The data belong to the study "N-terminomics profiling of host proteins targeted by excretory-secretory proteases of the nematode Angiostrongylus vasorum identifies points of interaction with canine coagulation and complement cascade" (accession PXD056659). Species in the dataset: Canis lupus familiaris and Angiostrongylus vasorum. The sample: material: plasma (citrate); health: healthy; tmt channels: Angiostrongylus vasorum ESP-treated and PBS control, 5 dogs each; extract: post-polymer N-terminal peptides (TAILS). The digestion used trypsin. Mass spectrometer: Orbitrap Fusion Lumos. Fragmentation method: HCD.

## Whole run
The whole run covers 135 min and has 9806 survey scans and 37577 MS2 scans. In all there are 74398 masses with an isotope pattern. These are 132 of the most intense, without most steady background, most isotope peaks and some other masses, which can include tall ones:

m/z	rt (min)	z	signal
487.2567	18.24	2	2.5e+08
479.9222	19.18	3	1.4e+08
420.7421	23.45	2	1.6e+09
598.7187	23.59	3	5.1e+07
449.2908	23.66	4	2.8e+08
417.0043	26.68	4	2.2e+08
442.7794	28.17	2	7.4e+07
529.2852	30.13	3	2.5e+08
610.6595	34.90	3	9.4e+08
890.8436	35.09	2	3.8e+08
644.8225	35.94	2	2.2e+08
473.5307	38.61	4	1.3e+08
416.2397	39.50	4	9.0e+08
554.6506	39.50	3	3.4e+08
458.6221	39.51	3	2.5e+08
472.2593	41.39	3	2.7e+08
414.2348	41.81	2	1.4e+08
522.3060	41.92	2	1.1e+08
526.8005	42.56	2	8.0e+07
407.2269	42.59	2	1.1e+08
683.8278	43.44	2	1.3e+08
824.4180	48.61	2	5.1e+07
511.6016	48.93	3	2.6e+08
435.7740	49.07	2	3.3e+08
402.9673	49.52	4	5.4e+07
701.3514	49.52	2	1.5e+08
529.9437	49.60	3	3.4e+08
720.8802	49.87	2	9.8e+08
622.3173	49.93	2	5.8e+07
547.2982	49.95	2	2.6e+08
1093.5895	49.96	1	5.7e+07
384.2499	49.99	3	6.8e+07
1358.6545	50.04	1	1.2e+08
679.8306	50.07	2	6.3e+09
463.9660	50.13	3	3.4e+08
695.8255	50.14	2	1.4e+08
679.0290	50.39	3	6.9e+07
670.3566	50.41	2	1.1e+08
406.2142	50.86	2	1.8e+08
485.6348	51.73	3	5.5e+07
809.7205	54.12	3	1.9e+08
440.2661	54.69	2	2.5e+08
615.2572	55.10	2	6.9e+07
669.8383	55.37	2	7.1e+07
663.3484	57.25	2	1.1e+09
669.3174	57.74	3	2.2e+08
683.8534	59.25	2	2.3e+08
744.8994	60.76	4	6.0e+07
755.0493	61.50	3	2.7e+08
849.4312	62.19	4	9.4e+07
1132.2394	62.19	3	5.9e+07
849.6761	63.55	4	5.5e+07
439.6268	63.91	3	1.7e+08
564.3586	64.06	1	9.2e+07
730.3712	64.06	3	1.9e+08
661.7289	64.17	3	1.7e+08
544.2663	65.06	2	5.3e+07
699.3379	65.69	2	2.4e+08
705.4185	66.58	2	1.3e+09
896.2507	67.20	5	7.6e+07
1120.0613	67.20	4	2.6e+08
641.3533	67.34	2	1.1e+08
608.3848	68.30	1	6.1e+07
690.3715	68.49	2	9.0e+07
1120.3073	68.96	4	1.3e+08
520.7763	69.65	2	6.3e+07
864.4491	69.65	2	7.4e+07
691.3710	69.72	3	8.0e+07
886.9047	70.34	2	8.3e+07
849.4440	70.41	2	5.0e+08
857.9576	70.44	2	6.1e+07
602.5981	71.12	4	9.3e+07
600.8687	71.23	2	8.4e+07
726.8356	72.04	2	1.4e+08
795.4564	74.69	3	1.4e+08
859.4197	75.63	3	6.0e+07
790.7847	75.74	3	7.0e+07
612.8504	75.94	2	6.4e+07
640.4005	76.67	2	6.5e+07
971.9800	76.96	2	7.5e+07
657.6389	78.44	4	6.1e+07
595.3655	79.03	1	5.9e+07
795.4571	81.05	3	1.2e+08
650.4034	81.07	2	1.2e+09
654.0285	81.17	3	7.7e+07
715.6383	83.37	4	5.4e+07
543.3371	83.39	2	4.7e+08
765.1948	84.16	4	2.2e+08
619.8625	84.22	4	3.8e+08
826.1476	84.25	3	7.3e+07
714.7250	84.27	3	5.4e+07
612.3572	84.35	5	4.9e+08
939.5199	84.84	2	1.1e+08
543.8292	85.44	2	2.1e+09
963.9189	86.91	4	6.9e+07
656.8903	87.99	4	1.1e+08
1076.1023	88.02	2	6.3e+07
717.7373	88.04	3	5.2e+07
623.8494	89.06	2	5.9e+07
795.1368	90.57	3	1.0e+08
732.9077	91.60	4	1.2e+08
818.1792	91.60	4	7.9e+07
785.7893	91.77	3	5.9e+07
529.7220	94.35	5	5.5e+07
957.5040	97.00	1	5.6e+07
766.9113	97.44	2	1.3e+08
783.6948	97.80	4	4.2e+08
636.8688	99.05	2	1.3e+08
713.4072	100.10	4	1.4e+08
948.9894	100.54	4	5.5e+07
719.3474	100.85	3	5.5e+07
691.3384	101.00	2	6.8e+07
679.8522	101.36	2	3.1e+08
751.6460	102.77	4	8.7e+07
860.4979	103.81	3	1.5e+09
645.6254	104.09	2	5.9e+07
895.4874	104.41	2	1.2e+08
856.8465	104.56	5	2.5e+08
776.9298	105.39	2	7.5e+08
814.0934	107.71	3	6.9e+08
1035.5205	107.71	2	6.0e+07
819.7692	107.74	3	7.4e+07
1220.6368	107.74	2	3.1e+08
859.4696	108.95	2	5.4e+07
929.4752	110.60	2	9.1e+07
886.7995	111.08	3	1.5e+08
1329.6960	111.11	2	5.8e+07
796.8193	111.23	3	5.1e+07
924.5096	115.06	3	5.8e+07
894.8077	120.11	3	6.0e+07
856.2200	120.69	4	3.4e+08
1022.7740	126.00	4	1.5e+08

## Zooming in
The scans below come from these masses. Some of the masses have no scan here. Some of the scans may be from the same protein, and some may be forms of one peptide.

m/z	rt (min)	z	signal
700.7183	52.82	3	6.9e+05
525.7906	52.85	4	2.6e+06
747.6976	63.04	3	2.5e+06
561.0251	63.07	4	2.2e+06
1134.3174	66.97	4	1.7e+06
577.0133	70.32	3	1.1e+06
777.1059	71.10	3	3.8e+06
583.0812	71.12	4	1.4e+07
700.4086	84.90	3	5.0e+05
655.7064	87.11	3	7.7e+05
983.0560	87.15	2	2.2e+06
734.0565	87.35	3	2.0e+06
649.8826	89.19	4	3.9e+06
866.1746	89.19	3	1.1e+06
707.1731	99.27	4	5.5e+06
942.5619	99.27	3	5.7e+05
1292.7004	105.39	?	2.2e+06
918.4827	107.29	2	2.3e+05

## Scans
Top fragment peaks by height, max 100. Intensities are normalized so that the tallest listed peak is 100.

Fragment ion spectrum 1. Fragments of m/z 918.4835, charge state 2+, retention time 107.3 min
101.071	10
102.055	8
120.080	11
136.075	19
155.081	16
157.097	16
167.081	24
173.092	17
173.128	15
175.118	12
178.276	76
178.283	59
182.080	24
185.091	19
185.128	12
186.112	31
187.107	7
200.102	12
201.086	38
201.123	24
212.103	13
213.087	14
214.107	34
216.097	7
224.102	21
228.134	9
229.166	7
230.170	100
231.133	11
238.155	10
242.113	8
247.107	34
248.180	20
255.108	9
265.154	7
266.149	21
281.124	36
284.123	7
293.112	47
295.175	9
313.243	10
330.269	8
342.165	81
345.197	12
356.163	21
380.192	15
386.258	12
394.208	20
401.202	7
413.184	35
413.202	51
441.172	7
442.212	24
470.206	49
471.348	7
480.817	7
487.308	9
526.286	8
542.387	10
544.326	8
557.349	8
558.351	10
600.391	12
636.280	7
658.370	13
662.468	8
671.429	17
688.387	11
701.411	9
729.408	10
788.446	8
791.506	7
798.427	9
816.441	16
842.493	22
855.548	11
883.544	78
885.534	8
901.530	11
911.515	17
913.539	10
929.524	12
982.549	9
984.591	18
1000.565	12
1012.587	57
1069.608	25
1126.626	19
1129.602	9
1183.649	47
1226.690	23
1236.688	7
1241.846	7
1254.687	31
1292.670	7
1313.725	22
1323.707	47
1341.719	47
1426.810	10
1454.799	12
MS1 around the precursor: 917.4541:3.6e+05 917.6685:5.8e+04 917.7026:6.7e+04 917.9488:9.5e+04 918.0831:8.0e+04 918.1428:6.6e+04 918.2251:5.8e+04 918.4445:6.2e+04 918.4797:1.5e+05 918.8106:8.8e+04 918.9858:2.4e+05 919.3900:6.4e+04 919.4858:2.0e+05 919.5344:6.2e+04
Peak labels: 101.071 -> imm(Q), 102.055 -> imm(E), 136.075 -> imm(Y), 182.080 -> y1, 216.097 -> int. GAS, 230.170 -> tag ion, 293.112 -> y2-H2O, 401.202 -> int. SLAE, 855.548 -> a5, 883.544 -> b5, 984.591 -> a6, 1012.587 -> b6, 1069.608 -> b7, 1126.626 -> b8, 1183.649 -> b9, 1226.690 -> a10, 1236.688 -> b10-H2O, 1254.687 -> b10, 1313.725 -> a11, 1323.707 -> b11-H2O, 1341.719 -> b11, 1426.810 -> a12, 1454.799 -> b12
Candidates:
* (+229.16)-LQALK(+100.02)EGGGASLAEY [highly likely, 90%]
From: a variant or close relative of Apolipoprotein A-I (APOA1, P02648, Canis lupus)

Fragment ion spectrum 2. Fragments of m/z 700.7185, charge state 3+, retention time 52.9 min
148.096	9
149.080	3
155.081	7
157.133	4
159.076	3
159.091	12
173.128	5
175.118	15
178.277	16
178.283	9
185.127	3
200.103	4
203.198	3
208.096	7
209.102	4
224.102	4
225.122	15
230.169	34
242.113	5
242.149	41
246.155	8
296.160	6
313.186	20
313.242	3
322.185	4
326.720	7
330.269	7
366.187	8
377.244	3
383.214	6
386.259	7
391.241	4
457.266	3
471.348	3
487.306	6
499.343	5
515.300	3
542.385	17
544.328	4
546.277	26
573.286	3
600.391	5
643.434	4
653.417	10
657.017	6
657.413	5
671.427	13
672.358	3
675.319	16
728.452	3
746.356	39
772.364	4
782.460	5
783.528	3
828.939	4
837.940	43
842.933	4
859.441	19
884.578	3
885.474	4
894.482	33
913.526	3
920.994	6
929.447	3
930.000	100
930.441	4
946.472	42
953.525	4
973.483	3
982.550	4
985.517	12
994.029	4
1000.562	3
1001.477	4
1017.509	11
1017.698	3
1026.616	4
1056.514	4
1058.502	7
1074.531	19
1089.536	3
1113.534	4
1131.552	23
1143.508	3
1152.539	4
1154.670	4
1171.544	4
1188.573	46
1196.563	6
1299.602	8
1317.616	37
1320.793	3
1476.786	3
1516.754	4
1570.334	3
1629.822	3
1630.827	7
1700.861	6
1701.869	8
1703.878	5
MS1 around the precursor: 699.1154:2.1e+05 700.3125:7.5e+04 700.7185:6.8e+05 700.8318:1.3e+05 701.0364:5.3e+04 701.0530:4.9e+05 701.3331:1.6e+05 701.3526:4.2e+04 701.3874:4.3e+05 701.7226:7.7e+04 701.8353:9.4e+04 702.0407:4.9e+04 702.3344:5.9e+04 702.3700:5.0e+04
Peak labels: 157.133 -> int. AL-CO, 159.076 -> int. AS, 175.118 -> y1, 185.127 -> int. AL, 200.103 -> int. QA, 209.102 -> int. HA, 225.122 -> b2-NH3, 230.169 -> tag ion, 242.149 -> b2, 246.155 -> y2, 296.160 -> b3-NH3, 313.186 -> b3, 366.187 -> y3-NH3, 383.214 -> y3, 471.348 -> int. LK(+229.16), 487.306 -> int. K(+229.16)E, 542.385 -> int. ALK(+229.16), 544.328 -> int. K(+229.16)EG, 546.277 -> y4, 600.391 -> int. LK(+229.16)E, 657.413 -> int. LK(+229.16)EG, 671.427 -> int. ALK(+229.16)E, 675.319 -> y5, 746.356 -> y6, 783.528 -> b5, 828.939 -> y14-H2O++, 837.940 -> y14++, 859.441 -> y7, 885.474 -> y15-H2O++, 894.482 -> y15++, 920.994 -> y16-H2O++, 929.447 -> y8-NH3, 930.000 -> y16++, 946.472 -> y8, 985.517 -> y17-NH3++, 994.029 -> y17++, 1017.509 -> y9, 1026.616 -> b8, 1056.514 -> y10-H2O, 1074.531 -> y10, 1113.534 -> y11-H2O, 1131.552 -> y11, 1154.670 -> b10, 1171.544 -> y12-NH3, 1188.573 -> y12, 1299.602 -> y13-H2O, 1317.616 -> y13
Candidates:
* LQALK(+229.16)EGGGASLAEYHAR [almost certain, 99%]
From: a variant or close relative of Apolipoprotein A-I (APOA1, P02648, Canis lupus)

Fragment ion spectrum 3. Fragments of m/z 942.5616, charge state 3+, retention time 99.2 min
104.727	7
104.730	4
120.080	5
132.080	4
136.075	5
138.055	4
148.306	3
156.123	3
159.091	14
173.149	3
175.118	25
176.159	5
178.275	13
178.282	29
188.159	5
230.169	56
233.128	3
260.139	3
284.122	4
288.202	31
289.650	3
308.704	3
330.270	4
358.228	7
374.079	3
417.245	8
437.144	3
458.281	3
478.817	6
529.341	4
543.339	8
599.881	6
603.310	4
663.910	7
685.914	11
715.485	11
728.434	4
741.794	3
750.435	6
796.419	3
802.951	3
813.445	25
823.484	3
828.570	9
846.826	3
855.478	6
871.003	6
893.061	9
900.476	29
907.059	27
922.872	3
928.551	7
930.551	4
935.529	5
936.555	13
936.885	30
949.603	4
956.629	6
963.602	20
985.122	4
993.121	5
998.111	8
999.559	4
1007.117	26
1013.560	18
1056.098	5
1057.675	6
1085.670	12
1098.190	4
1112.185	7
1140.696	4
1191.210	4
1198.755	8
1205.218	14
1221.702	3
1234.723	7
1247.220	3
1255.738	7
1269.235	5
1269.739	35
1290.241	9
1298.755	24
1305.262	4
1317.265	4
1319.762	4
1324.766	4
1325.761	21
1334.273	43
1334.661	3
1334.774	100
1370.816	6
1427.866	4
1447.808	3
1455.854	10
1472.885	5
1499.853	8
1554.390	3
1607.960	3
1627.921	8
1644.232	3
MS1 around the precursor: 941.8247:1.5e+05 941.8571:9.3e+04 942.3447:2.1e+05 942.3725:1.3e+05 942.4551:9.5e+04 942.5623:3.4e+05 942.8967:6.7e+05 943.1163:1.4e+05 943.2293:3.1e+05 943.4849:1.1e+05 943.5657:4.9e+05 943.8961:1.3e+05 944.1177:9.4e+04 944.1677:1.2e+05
Peak labels: 175.118 -> y1, 230.169 -> tag ion, 288.202 -> y2, 358.228 -> b1, 417.245 -> y3, 478.817 -> b4++, 543.339 -> b5++, 599.881 -> b6++, 603.310 -> y5, 663.910 -> b7++, 685.914 -> y10++, 715.485 -> b2, 728.434 -> b8++, 750.435 -> y11++, 796.419 -> y7-NH3, 813.445 -> y7, 823.484 -> y17+++, 828.570 -> b3, 871.003 -> y13++, 900.476 -> y8, 907.059 -> b9++, 935.529 -> y14++, 936.555 -> parent-H2O+++, 936.885 -> parent-NH3+++, 956.629 -> b4, 963.602 -> b10++, 998.111 -> b11-H2O++, 999.559 -> y15++, 1007.117 -> b11++, 1013.560 -> y9, 1056.098 -> y16++, 1057.675 -> a5, 1085.670 -> b5, 1112.185 -> b13++, 1140.696 -> b14++, 1198.755 -> b6, 1205.218 -> b15++, 1234.723 -> y17++, 1269.739 -> b16++, 1317.265 -> b17-H2O++, 1370.816 -> y10, 1427.866 -> a8, 1455.854 -> b8, 1499.853 -> y11, 1627.921 -> y12
Candidates:
* (+229.16)-QK(+229.16)LQELQEK(+229.16)LSPLGEELR [almost certain, 99%]
From: a variant or close relative of Apolipoprotein A-I (APOA1, P02648, Canis lupus)

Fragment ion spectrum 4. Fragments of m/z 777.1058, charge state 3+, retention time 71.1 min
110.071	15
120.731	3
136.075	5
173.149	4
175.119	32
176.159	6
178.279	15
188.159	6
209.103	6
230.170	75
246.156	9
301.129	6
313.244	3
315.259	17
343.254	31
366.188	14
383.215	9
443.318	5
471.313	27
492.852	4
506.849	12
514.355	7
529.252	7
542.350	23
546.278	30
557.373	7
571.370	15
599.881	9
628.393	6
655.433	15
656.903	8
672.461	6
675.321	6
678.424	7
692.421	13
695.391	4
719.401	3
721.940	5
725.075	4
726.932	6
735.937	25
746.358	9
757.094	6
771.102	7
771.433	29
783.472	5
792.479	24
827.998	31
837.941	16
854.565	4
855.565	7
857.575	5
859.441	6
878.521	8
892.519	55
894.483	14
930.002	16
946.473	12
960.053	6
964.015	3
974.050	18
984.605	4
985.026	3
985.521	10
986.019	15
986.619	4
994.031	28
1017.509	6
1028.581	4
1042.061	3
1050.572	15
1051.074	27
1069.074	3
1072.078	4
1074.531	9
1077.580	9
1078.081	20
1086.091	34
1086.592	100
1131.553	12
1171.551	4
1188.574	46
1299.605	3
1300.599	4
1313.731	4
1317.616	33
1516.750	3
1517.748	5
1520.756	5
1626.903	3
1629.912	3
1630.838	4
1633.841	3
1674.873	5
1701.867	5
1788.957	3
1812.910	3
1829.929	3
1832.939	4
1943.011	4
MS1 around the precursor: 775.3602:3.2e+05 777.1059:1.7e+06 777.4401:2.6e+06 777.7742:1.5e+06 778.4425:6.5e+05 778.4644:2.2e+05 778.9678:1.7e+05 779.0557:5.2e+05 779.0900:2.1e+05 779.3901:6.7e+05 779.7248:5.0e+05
Relative to scan 2, this peptide measures about 229.16 Da heavier. Shared peaks include scan 2's y10, y11, y12, y13, y14++, y15++, y16++ and y17++. Moved by the same mass: scan 2's b2 to 471.313, b3 to 542.350.
Peak labels: 110.071 -> imm(H), 136.075 -> imm(Y), 175.119 -> y1, 209.103 -> int. HA, 230.170 -> tag ion, 246.156 -> y2, 301.129 -> int. YH, 315.259 -> a1, 343.254 -> b1, 366.188 -> y3-NH3, 383.215 -> y3, 443.318 -> a2, 471.313 -> b2, 506.849 -> b5++, 514.355 -> a3, 529.252 -> y4-NH3, 542.350 -> b3, 546.278 -> y4, 571.370 -> b6++, 599.881 -> b7++, 628.393 -> b8++, 655.433 -> b4, 656.903 -> b9++, 675.321 -> y5, 692.421 -> b10++, 726.932 -> b11-H2O++, 735.937 -> b11++, 746.358 -> y6, 771.102 -> parent-H2O+++, 771.433 -> parent-NH3+++, 783.472 -> b12-H2O++, 792.479 -> b12++, 827.998 -> b13++, 837.941 -> y14++, 859.441 -> y7, 892.519 -> b14++, 894.483 -> y15++, 930.002 -> y16++, 946.473 -> y8, 974.050 -> b15++, 985.026 -> y17-H2O++, 985.521 -> y17-NH3++, 986.019 -> y17-NH3++ 13C, 994.031 -> y17++, 1017.509 -> y9, 1074.531 -> y10, 1131.553 -> y11, 1171.551 -> y12-NH3, 1188.574 -> y12, 1299.605 -> y13-H2O, 1300.599 -> y13-NH3, 1317.616 -> y13, 1674.873 -> y14
Candidates:
* (+229.16)-LQALK(+229.16)EGGGASLAEYHAR [almost certain, 99%]
From: a variant or close relative of Apolipoprotein A-I (APOA1, P02648, Canis lupus)

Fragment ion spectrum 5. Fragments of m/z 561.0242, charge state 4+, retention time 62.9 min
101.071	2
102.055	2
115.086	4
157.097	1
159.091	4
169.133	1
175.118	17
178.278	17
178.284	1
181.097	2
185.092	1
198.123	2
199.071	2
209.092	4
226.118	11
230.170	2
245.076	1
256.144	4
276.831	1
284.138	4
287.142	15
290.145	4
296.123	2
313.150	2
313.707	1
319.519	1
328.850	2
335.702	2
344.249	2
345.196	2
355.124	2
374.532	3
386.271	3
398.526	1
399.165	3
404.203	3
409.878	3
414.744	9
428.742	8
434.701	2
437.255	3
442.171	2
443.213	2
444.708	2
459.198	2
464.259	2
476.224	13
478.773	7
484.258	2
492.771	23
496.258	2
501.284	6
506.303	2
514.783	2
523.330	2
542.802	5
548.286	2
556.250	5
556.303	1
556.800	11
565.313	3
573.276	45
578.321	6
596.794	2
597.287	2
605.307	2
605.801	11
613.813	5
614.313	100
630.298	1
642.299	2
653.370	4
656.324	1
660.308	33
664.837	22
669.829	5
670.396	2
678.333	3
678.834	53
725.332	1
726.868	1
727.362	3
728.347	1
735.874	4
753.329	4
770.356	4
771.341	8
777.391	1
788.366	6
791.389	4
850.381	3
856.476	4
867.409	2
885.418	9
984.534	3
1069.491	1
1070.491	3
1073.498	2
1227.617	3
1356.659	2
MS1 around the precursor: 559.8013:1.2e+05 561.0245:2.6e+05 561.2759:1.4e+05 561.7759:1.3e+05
Peak labels: 101.071 -> imm(Q), 102.055 -> imm(E), 157.097 -> int. SP-CO, 159.091 -> imm(W), 175.118 -> y1, 185.092 -> int. SP, 198.123 -> int. PQ-CO, 226.118 -> int. PQ, 230.170 -> tag ion, 245.076 -> int. DE, 256.144 -> int. PW-CO, 284.138 -> int. PW, 287.142 -> y4++, 290.145 -> y2, 313.150 -> int. PQS, 328.850 -> b5+++, 335.702 -> b3++, 386.271 -> b1, 399.165 -> int. PWD, 409.878 -> b7+++, 428.742 -> b4++, 434.701 -> y7-NH3++, 443.213 -> y7++, 459.198 -> y3-NH3, 476.224 -> y3, 484.258 -> b5-NH3++, 492.771 -> b5++, 506.303 -> b2-NH3, 523.330 -> b2, 548.286 -> b6-NH3++, 556.250 -> y4-NH3, 556.800 -> b6++, 573.276 -> y4, 605.307 -> b7-H2O++, 605.801 -> b7-NH3++, 614.313 -> b7++, 642.299 -> y5-H2O, 653.370 -> b3-NH3, 660.308 -> y5, 669.829 -> b8-H2O++, 670.396 -> b3, 678.834 -> b8++, 727.362 -> b9++, 770.356 -> y6-H2O, 771.341 -> y6-NH3, 788.366 -> y6, 791.389 -> b10++, 856.476 -> b4, 867.409 -> y7-H2O, 885.418 -> y7, 984.534 -> b5, 1227.617 -> b7, 1356.659 -> b8
Candidates:
* (+229.16)-RHFWQQDEPQSPWDR [almost certain, 99%]
From: Apolipoprotein A-I (APOA1, P02648, Canis lupus)

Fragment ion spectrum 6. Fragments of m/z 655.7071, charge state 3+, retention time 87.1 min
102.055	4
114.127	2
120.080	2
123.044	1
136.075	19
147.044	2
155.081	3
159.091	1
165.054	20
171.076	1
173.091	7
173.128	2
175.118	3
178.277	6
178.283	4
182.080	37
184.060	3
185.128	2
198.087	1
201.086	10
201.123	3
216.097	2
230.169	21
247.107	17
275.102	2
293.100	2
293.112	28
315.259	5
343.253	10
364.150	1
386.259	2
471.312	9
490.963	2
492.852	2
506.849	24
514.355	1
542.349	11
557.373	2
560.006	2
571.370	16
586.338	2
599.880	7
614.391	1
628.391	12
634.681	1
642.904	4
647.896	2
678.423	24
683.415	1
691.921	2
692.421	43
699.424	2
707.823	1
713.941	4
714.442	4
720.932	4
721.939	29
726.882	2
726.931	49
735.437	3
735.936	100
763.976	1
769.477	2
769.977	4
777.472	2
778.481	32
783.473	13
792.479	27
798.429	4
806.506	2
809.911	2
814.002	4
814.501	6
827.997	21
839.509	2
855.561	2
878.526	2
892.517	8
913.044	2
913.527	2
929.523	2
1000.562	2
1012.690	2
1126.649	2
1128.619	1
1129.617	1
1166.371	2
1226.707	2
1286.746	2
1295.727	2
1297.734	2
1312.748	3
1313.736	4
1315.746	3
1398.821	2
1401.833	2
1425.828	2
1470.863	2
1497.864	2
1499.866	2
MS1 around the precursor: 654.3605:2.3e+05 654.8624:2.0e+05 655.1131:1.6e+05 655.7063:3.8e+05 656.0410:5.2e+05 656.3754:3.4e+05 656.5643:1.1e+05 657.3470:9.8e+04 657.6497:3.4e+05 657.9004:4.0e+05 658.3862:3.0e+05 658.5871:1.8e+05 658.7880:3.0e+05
Relative to scan 1, the neutral mass is about 129.15 Da heavier. The peaks in common include scan 1's y1. Moved by the same mass: that scan's b5 to 1012.690, b11 to 1470.863.
Peak labels: 102.055 -> imm(E), 136.075 -> imm(Y), 173.091 -> int. AE-CO, 173.128 -> int. SL-CO, 182.080 -> y1, 185.128 -> int. AL, 198.087 -> int. GAS-H2O, 201.086 -> int. AE, 201.123 -> int. SL, 216.097 -> int. GAS, 230.169 -> tag ion, 293.112 -> y2-H2O, 315.259 -> a1, 343.253 -> b1, 364.150 -> y3-H2O, 471.312 -> b2, 506.849 -> b5++, 514.355 -> a3, 542.349 -> b3, 571.370 -> b6++, 599.880 -> b7++, 628.391 -> b8++, 647.896 -> b9-H2O++, 683.415 -> b10-H2O++, 692.421 -> b10++, 726.931 -> b11-H2O++, 735.936 -> b11++, 783.473 -> b12-H2O++, 792.479 -> b12++, 827.997 -> b13++, 892.517 -> b14++, 1012.690 -> b5, 1470.863 -> b11
Candidates:
* (+229.16)-LQALK(+229.16)EGGGASLAEY [almost certain, 99%]
From: a variant or close relative of Apolipoprotein A-I (APOA1, P02648, Canis lupus)

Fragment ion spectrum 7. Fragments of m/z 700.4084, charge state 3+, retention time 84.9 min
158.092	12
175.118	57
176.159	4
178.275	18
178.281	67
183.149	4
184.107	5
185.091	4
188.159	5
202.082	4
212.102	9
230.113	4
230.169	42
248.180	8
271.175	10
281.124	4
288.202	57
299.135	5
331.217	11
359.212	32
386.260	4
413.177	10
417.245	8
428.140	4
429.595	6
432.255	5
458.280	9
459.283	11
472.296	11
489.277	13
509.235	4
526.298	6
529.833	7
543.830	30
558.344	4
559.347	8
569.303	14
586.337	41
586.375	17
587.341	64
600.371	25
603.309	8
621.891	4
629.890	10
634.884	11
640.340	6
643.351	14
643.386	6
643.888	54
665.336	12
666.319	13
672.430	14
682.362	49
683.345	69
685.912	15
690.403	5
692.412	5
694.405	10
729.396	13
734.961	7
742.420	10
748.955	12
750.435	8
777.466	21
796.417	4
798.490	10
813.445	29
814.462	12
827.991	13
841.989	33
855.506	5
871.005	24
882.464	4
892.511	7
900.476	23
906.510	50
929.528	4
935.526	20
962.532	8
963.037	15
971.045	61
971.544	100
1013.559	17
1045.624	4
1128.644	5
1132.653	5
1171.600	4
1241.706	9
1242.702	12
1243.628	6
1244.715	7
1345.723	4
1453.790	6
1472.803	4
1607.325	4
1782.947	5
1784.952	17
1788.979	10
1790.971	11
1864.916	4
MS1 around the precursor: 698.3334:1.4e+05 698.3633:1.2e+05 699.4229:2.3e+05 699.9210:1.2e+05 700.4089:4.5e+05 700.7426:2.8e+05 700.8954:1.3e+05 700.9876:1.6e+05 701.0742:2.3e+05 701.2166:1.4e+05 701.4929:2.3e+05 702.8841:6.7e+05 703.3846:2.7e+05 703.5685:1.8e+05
Compared with scan 3, the neutral mass is about 726.46 Da lighter. Shared peaks include that scan's y3, y5, y7, y8, y9, y10++, y11++ and y13++. Shifted by that mass, divided by the ion's charge: scan 3's b5 to 359.212 (b1 here), b6 to 472.296 (b2 here), b8 to 729.396 (b4 here), b9++ to 543.830 (b5++ here), b10++ to 600.371 (b6++ here).
Peak labels: 158.092 -> y1-NH3, 175.118 -> y1, 230.169 -> tag ion, 271.175 -> y2-NH3, 288.202 -> y2, 331.217 -> a1, 359.212 -> b1, 417.245 -> y3, 472.296 -> b2, 543.830 -> b5++, 600.371 -> b6++, 603.309 -> y5, 634.884 -> b7-H2O++, 643.888 -> b7++, 685.912 -> y10++, 692.412 -> b8++, 694.405 -> parent-H2O+++, 729.396 -> b4, 748.955 -> b9++, 750.435 -> y11++, 777.466 -> b10++, 796.417 -> y7-NH3, 813.445 -> y7, 814.462 -> y12++, 841.989 -> b11++, 871.005 -> y13++, 882.464 -> y8-H2O, 900.476 -> y8, 906.510 -> b12++, 1013.559 -> y9
Candidates:
* (+229.16)-ELQEK(+229.16)LSPLGEELR [almost certain, 99%]
From: a variant or close relative of Apolipoprotein A-I (APOA1, P02648, Canis lupus)

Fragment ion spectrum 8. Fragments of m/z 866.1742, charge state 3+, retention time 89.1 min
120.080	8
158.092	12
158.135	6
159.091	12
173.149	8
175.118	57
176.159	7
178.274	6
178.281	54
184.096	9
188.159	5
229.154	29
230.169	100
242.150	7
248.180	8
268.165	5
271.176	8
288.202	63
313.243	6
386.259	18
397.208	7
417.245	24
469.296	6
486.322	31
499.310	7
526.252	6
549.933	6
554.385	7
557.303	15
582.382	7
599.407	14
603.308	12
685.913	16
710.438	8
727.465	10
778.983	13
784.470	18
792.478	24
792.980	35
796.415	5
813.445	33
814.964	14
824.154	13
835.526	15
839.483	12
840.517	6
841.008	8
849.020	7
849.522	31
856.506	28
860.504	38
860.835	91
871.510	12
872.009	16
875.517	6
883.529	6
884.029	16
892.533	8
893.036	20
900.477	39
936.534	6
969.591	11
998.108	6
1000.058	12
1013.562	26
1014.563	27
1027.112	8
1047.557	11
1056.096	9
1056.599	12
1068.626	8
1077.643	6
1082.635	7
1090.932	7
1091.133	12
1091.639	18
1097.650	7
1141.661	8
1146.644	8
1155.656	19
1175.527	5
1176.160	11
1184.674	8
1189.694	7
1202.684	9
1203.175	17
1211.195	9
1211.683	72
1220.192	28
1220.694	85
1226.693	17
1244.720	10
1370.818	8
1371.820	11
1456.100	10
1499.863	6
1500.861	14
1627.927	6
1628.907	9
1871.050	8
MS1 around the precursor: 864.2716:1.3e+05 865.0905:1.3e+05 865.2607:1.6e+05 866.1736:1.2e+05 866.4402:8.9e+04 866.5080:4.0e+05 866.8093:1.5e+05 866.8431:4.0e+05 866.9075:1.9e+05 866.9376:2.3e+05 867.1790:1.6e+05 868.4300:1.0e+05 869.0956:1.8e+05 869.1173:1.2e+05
Compared with scan 3, this peptide measures about 229.16 Da lighter. The peaks in common include scan 3's y7, y8, y9, y10, y10++, y11, y12 and y16++. Moved by the same mass: scan 3's b2 to 486.322, b3 to 599.407, b4 to 727.465, b5 to 856.506, b6 to 969.591.
Peak labels: 158.092 -> y1-NH3, 175.118 -> y1, 230.169 -> tag ion, 242.150 -> int. LQ, 268.165 -> int. PLG, 271.176 -> y2-NH3, 288.202 -> y2, 397.208 -> int. PLGE, 417.245 -> y3, 469.296 -> b2-NH3, 486.322 -> b2, 526.252 -> int. PLGEE, 582.382 -> b3-NH3, 599.407 -> b3, 603.308 -> y5, 685.913 -> y10++, 710.438 -> b4-NH3, 727.465 -> b4, 792.478 -> b9++, 792.980 -> b9++ 13C, 796.415 -> y7-NH3, 813.445 -> y7, 839.483 -> b5-NH3, 849.020 -> b10++, 856.506 -> b5, 860.504 -> parent-NH3+++, 860.835 -> parent-NH3+++ 13C, 883.529 -> b11-H2O++, 884.029 -> b11-NH3++, 892.533 -> b11++, 900.477 -> y8, 969.591 -> b6, 1013.562 -> y9, 1014.563 -> y9 13C, 1056.096 -> y16++, 1056.599 -> y16++ 13C, 1097.650 -> b7, 1146.644 -> b16-NH3++, 1202.684 -> b17-H2O++, 1226.693 -> b8, 1370.818 -> y10, 1371.820 -> y10 13C, 1499.863 -> y11, 1627.927 -> y12
Candidates:
* QK(+229.16)LQELQEK(+229.16)LSPLGEELR [almost certain, 99%]
From: a variant or close relative of Apolipoprotein A-I (APOA1, P02648, Canis lupus)

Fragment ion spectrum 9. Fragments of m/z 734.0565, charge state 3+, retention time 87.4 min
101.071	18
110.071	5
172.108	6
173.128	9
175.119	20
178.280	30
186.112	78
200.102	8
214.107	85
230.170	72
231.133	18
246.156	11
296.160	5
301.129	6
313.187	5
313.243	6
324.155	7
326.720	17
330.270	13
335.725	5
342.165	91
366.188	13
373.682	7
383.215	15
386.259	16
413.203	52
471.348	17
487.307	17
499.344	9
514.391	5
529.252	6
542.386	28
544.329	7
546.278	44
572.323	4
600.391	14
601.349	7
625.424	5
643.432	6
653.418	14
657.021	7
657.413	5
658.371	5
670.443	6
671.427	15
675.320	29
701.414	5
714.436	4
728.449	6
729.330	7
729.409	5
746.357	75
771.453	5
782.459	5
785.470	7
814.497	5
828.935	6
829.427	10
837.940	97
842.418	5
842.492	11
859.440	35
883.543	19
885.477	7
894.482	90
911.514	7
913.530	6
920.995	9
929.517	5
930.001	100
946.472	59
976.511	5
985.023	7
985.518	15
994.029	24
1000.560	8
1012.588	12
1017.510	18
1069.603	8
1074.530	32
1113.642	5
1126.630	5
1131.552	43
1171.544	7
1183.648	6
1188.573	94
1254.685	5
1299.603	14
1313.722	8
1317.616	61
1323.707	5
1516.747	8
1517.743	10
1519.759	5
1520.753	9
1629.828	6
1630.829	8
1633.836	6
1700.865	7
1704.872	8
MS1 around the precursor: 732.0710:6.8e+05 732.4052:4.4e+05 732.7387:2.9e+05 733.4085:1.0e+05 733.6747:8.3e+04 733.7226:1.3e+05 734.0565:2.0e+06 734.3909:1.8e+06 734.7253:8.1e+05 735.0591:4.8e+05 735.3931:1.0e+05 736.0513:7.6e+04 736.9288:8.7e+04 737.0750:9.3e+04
Against scan 2, this peptide measures about 100.01 Da heavier. Recurring here: scan 2's y6, y7, y8, y9, y10, y11, y12 and y13. Shifted by that mass: scan 2's b5 to 883.543, b8 to 1126.630, b10 to 1254.685.
Peak labels: 101.071 -> imm(Q), 110.071 -> imm(H), 175.119 -> y1, 230.170 -> tag ion, 246.156 -> y2, 313.187 -> int. QAL, 366.188 -> y3-NH3, 373.682 -> y6++, 383.215 -> y3, 529.252 -> y4-NH3, 546.278 -> y4, 675.320 -> y5, 729.330 -> y6-NH3, 746.357 -> y6, 842.418 -> y7-NH3, 859.440 -> y7, 883.543 -> b5, 946.472 -> y8, 1012.588 -> b6, 1017.510 -> y9, 1069.603 -> b7, 1074.530 -> y10, 1126.630 -> b8, 1131.552 -> y11, 1171.544 -> y12-NH3, 1183.648 -> b9, 1188.573 -> y12, 1254.685 -> b10, 1299.603 -> y13-H2O, 1317.616 -> y13, 1323.707 -> b11-H2O
Candidates:
* (+229.16)-LQALK(+100.02)EGGGASLAEYHAR [highly likely, 90%]
From: a variant or close relative of Apolipoprotein A-I (APOA1, P02648, Canis lupus)

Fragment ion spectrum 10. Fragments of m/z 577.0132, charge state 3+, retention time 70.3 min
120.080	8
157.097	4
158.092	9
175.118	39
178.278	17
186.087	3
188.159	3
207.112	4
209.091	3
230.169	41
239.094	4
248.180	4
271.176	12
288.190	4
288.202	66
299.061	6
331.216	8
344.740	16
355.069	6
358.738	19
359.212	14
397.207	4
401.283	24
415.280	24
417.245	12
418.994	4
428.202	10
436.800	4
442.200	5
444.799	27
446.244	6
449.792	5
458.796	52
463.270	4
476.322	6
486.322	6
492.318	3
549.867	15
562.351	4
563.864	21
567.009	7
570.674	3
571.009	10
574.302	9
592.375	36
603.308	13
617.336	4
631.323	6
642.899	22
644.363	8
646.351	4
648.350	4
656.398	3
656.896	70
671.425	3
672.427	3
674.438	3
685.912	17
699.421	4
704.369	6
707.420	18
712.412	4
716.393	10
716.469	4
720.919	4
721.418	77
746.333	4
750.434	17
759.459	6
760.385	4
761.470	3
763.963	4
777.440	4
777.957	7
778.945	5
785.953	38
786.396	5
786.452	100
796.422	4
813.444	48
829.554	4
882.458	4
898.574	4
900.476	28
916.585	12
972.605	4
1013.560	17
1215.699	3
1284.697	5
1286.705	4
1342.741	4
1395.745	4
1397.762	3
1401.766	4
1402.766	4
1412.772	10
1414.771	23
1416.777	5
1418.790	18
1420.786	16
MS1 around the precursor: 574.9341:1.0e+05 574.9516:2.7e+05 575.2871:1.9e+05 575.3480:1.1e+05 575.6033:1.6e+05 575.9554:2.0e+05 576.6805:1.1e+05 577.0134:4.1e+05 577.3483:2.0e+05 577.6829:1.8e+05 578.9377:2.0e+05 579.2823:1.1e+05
Against scan 7, this peptide measures about 370.19 Da lighter. The peaks in common include scan 7's y1, y2, y3, y5, y7, y8, y9 and y10++. Moved by the same mass, divided by the ion's charge: scan 7's b5++ to 358.738 (b2++ here), b6++ to 415.280 (b3++ here), b7++ to 458.796 (b4++ here), b9++ to 563.864 (b6++ here), b10++ to 592.375 (b7++ here).
Peak labels: 158.092 -> y1-NH3, 175.118 -> y1, 230.169 -> tag ion, 271.176 -> y2-NH3, 288.202 -> y2, 331.216 -> a1, 358.738 -> b2++, 359.212 -> b1, 397.207 -> int. PLGE, 415.280 -> b3++, 417.245 -> y3, 449.792 -> b4-H2O++, 458.796 -> b4++, 563.864 -> b6++, 571.009 -> parent-H2O+++, 592.375 -> b7++, 603.308 -> y5, 656.896 -> b8++, 685.912 -> y10++, 712.412 -> b9-H2O++, 716.393 -> y6, 716.469 -> b2, 721.418 -> b9++, 777.957 -> b10++, 796.422 -> y7-NH3, 813.444 -> y7, 829.554 -> b3, 882.458 -> y8-H2O, 898.574 -> b4-H2O, 900.476 -> y8, 916.585 -> b4, 1013.560 -> y9
Candidates:
* (+229.16)-EK(+229.16)LSPLGEELR [almost certain, 99%]
From: a variant or close relative of Apolipoprotein A-I (APOA1, P02648, Canis lupus)

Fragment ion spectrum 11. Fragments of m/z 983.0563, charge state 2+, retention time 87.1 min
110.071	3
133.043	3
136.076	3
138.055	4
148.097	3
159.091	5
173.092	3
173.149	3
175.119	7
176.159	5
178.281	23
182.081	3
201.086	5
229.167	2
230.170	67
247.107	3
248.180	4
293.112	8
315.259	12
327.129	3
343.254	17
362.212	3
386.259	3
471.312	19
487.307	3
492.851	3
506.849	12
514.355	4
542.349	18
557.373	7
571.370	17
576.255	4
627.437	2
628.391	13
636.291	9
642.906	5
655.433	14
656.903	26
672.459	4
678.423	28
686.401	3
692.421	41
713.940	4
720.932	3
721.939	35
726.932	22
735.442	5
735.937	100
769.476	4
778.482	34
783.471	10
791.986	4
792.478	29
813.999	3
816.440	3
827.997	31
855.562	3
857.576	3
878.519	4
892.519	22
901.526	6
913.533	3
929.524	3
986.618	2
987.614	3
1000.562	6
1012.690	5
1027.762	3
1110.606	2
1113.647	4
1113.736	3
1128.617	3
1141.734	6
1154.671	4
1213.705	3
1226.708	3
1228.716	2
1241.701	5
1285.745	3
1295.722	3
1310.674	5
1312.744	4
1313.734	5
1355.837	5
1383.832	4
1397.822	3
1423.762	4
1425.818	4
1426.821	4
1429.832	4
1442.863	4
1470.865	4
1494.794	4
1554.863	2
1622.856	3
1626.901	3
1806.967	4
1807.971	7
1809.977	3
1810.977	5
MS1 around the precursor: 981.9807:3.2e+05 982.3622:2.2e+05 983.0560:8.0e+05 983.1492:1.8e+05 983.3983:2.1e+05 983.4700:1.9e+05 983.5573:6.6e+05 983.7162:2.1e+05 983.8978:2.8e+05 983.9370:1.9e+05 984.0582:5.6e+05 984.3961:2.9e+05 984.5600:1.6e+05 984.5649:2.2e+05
The same neutral mass as scan 6, in a different charge state and at about the same time. Recurring here: that scan's b8++, b10++, b11, b11++, b12++, b13++, b14++ and y1.
Peak labels: 136.076 -> imm(Y), 173.092 -> int. AE-CO, 182.081 -> y1, 201.086 -> int. AE, 230.170 -> tag ion, 293.112 -> y2-H2O, 315.259 -> a1, 343.254 -> b1, 471.312 -> b2, 487.307 -> int. K(+229.16)E, 514.355 -> a3, 542.349 -> b3, 627.437 -> a4, 628.391 -> b8++, 655.433 -> b4, 656.903 -> b9++, 692.421 -> b10++, 726.932 -> b11-H2O++, 735.937 -> b11++, 783.471 -> b12-H2O++, 792.478 -> b12++, 827.997 -> b13++, 892.519 -> b14++, 1012.690 -> b5, 1113.736 -> a6, 1141.734 -> b6, 1310.674 -> y11, 1355.837 -> a10, 1383.832 -> b10, 1423.762 -> y12, 1442.863 -> a11, 1470.865 -> b11, 1494.794 -> y13, 1622.856 -> y14
Candidates:
* (+229.16)-LQALK(+229.16)EGGGASLAEY [almost certain, 99%]
From: a variant or close relative of Apolipoprotein A-I (APOA1, P02648, Canis lupus)

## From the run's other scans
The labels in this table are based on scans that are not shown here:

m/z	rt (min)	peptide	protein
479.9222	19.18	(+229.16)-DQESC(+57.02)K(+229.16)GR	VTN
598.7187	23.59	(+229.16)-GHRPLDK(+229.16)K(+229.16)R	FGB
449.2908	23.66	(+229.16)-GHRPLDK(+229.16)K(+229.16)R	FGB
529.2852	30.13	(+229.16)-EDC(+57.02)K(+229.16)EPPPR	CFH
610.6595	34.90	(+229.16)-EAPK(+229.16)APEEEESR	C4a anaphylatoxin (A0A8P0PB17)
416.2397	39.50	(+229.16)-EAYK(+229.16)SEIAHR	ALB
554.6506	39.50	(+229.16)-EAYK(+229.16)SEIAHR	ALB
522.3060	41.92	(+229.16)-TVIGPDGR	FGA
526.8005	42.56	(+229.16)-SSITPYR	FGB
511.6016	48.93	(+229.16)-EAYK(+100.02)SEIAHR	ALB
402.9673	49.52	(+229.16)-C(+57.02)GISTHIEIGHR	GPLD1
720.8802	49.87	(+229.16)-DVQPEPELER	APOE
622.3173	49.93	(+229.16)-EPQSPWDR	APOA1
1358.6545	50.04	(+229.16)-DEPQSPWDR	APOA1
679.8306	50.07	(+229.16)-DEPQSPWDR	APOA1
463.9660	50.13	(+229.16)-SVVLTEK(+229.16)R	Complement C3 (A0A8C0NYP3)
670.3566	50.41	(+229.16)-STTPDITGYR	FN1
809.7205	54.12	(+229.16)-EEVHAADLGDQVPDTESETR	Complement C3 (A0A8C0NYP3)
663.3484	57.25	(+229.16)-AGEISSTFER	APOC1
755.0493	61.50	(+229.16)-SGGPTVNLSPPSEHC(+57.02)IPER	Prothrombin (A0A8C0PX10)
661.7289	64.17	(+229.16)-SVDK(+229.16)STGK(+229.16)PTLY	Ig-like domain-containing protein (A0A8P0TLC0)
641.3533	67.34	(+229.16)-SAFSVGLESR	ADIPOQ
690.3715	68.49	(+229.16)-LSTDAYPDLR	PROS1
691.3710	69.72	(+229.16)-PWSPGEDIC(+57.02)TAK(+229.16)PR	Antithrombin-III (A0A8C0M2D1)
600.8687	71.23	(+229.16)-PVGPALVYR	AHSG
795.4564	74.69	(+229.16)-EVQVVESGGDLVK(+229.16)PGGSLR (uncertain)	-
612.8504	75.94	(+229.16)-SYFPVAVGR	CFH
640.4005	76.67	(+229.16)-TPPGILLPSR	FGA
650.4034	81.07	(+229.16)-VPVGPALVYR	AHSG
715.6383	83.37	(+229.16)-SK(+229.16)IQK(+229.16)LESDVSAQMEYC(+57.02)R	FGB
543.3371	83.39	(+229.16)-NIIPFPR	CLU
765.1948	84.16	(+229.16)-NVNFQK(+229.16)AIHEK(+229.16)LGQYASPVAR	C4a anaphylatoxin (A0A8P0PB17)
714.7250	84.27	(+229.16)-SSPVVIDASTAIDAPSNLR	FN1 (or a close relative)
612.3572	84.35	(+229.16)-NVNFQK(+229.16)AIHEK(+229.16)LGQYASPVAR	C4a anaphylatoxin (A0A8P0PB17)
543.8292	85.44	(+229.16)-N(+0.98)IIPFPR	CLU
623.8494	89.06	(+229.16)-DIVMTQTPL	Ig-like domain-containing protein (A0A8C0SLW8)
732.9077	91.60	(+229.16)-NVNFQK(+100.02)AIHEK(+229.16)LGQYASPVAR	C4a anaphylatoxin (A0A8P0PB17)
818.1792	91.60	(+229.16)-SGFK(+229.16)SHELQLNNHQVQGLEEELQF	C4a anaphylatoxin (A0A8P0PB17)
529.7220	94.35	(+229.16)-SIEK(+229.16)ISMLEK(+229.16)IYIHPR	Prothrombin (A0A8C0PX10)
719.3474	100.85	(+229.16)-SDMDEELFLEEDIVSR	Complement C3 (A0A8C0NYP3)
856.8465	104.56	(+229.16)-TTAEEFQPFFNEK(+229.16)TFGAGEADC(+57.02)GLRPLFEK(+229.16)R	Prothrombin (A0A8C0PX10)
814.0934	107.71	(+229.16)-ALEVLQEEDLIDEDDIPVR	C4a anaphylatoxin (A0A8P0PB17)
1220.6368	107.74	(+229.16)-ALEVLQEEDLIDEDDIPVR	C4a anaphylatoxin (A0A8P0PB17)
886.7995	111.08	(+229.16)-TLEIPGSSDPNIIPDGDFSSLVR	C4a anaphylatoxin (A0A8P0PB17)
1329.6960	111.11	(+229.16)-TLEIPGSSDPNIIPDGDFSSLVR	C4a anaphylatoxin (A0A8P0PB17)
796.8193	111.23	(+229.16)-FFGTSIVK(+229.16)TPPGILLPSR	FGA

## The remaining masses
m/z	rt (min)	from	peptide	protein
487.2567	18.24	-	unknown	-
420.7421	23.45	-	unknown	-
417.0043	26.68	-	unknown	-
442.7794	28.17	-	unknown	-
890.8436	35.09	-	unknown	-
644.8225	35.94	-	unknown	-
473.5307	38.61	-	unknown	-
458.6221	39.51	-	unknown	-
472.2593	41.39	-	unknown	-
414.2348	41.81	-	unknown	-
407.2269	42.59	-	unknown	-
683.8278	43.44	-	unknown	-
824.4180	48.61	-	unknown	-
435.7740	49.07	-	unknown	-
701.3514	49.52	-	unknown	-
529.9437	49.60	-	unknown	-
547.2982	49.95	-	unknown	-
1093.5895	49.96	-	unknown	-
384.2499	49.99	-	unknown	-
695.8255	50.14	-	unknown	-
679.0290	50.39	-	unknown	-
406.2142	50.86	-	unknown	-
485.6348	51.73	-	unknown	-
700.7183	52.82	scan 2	LQALK(+229.16)EGGGASLAEYHAR	a variant or close relative of APOA1
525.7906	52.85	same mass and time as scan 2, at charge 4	LQALK(+229.16)EGGGASLAEYHAR	a variant or close relative of APOA1
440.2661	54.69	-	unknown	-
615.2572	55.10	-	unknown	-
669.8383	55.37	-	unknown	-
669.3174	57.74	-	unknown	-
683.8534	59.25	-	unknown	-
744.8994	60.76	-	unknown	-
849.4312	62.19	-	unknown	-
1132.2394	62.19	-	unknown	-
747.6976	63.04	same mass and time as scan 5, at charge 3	(+229.16)-RHFWQQDEPQSPWDR	APOA1
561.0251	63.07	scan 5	(+229.16)-RHFWQQDEPQSPWDR	APOA1
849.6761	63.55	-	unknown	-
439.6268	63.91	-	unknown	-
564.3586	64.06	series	likely an ethoxylated polymer, one of a series 44.026 Da apart in neutral mass	-
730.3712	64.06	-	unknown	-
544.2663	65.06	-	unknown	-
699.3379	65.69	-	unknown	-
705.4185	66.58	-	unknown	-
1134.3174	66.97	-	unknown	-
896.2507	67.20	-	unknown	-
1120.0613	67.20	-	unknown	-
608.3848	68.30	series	likely an ethoxylated polymer, one of a series 44.026 Da apart in neutral mass	-
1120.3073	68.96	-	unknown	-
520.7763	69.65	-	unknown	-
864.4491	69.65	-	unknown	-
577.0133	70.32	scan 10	(+229.16)-EK(+229.16)LSPLGEELR	a variant or close relative of APOA1
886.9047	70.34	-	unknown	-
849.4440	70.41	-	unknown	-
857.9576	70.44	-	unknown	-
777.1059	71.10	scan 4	(+229.16)-LQALK(+229.16)EGGGASLAEYHAR	a variant or close relative of APOA1
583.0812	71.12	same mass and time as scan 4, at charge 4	(+229.16)-LQALK(+229.16)EGGGASLAEYHAR	a variant or close relative of APOA1
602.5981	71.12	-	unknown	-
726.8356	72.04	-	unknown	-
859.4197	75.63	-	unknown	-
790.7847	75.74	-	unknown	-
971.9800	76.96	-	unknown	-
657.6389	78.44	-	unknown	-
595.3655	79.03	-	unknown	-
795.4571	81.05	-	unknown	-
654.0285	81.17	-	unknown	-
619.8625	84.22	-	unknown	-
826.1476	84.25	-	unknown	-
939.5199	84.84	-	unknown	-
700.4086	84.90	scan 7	(+229.16)-ELQEK(+229.16)LSPLGEELR	a variant or close relative of APOA1
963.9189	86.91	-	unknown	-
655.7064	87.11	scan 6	(+229.16)-LQALK(+229.16)EGGGASLAEY	a variant or close relative of APOA1
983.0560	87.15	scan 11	(+229.16)-LQALK(+229.16)EGGGASLAEY	a variant or close relative of APOA1
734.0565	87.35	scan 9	(+229.16)-LQALK(+100.02)EGGGASLAEYHAR	a variant or close relative of APOA1
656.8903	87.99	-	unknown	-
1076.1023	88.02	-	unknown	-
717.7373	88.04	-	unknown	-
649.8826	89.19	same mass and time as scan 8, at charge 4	QK(+229.16)LQELQEK(+229.16)LSPLGEELR	a variant or close relative of APOA1
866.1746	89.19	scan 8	QK(+229.16)LQELQEK(+229.16)LSPLGEELR	a variant or close relative of APOA1
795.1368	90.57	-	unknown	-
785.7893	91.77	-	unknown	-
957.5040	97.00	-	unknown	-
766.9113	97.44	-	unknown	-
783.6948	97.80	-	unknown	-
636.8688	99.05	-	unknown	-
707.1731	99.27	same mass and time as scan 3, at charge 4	(+229.16)-QK(+229.16)LQELQEK(+229.16)LSPLGEELR	a variant or close relative of APOA1
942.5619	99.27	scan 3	(+229.16)-QK(+229.16)LQELQEK(+229.16)LSPLGEELR	a variant or close relative of APOA1
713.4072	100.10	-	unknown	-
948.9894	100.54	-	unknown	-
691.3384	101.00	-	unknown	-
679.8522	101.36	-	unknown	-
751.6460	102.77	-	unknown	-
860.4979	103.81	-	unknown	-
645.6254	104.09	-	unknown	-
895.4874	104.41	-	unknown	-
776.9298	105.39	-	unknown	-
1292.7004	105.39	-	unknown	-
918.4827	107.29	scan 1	(+229.16)-LQALK(+100.02)EGGGASLAEY	a variant or close relative of APOA1
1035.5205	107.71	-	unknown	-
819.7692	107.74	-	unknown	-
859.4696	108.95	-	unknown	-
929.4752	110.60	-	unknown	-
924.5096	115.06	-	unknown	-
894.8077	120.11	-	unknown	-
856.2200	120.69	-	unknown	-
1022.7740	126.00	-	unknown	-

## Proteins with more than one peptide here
- Scans 1, 2, 3, 4, 5, 6, 7, 8, 9, 10 and 11: 6 peptides of Apolipoprotein A-I (APOA1, P02648, Canis lupus) or of its close relatives.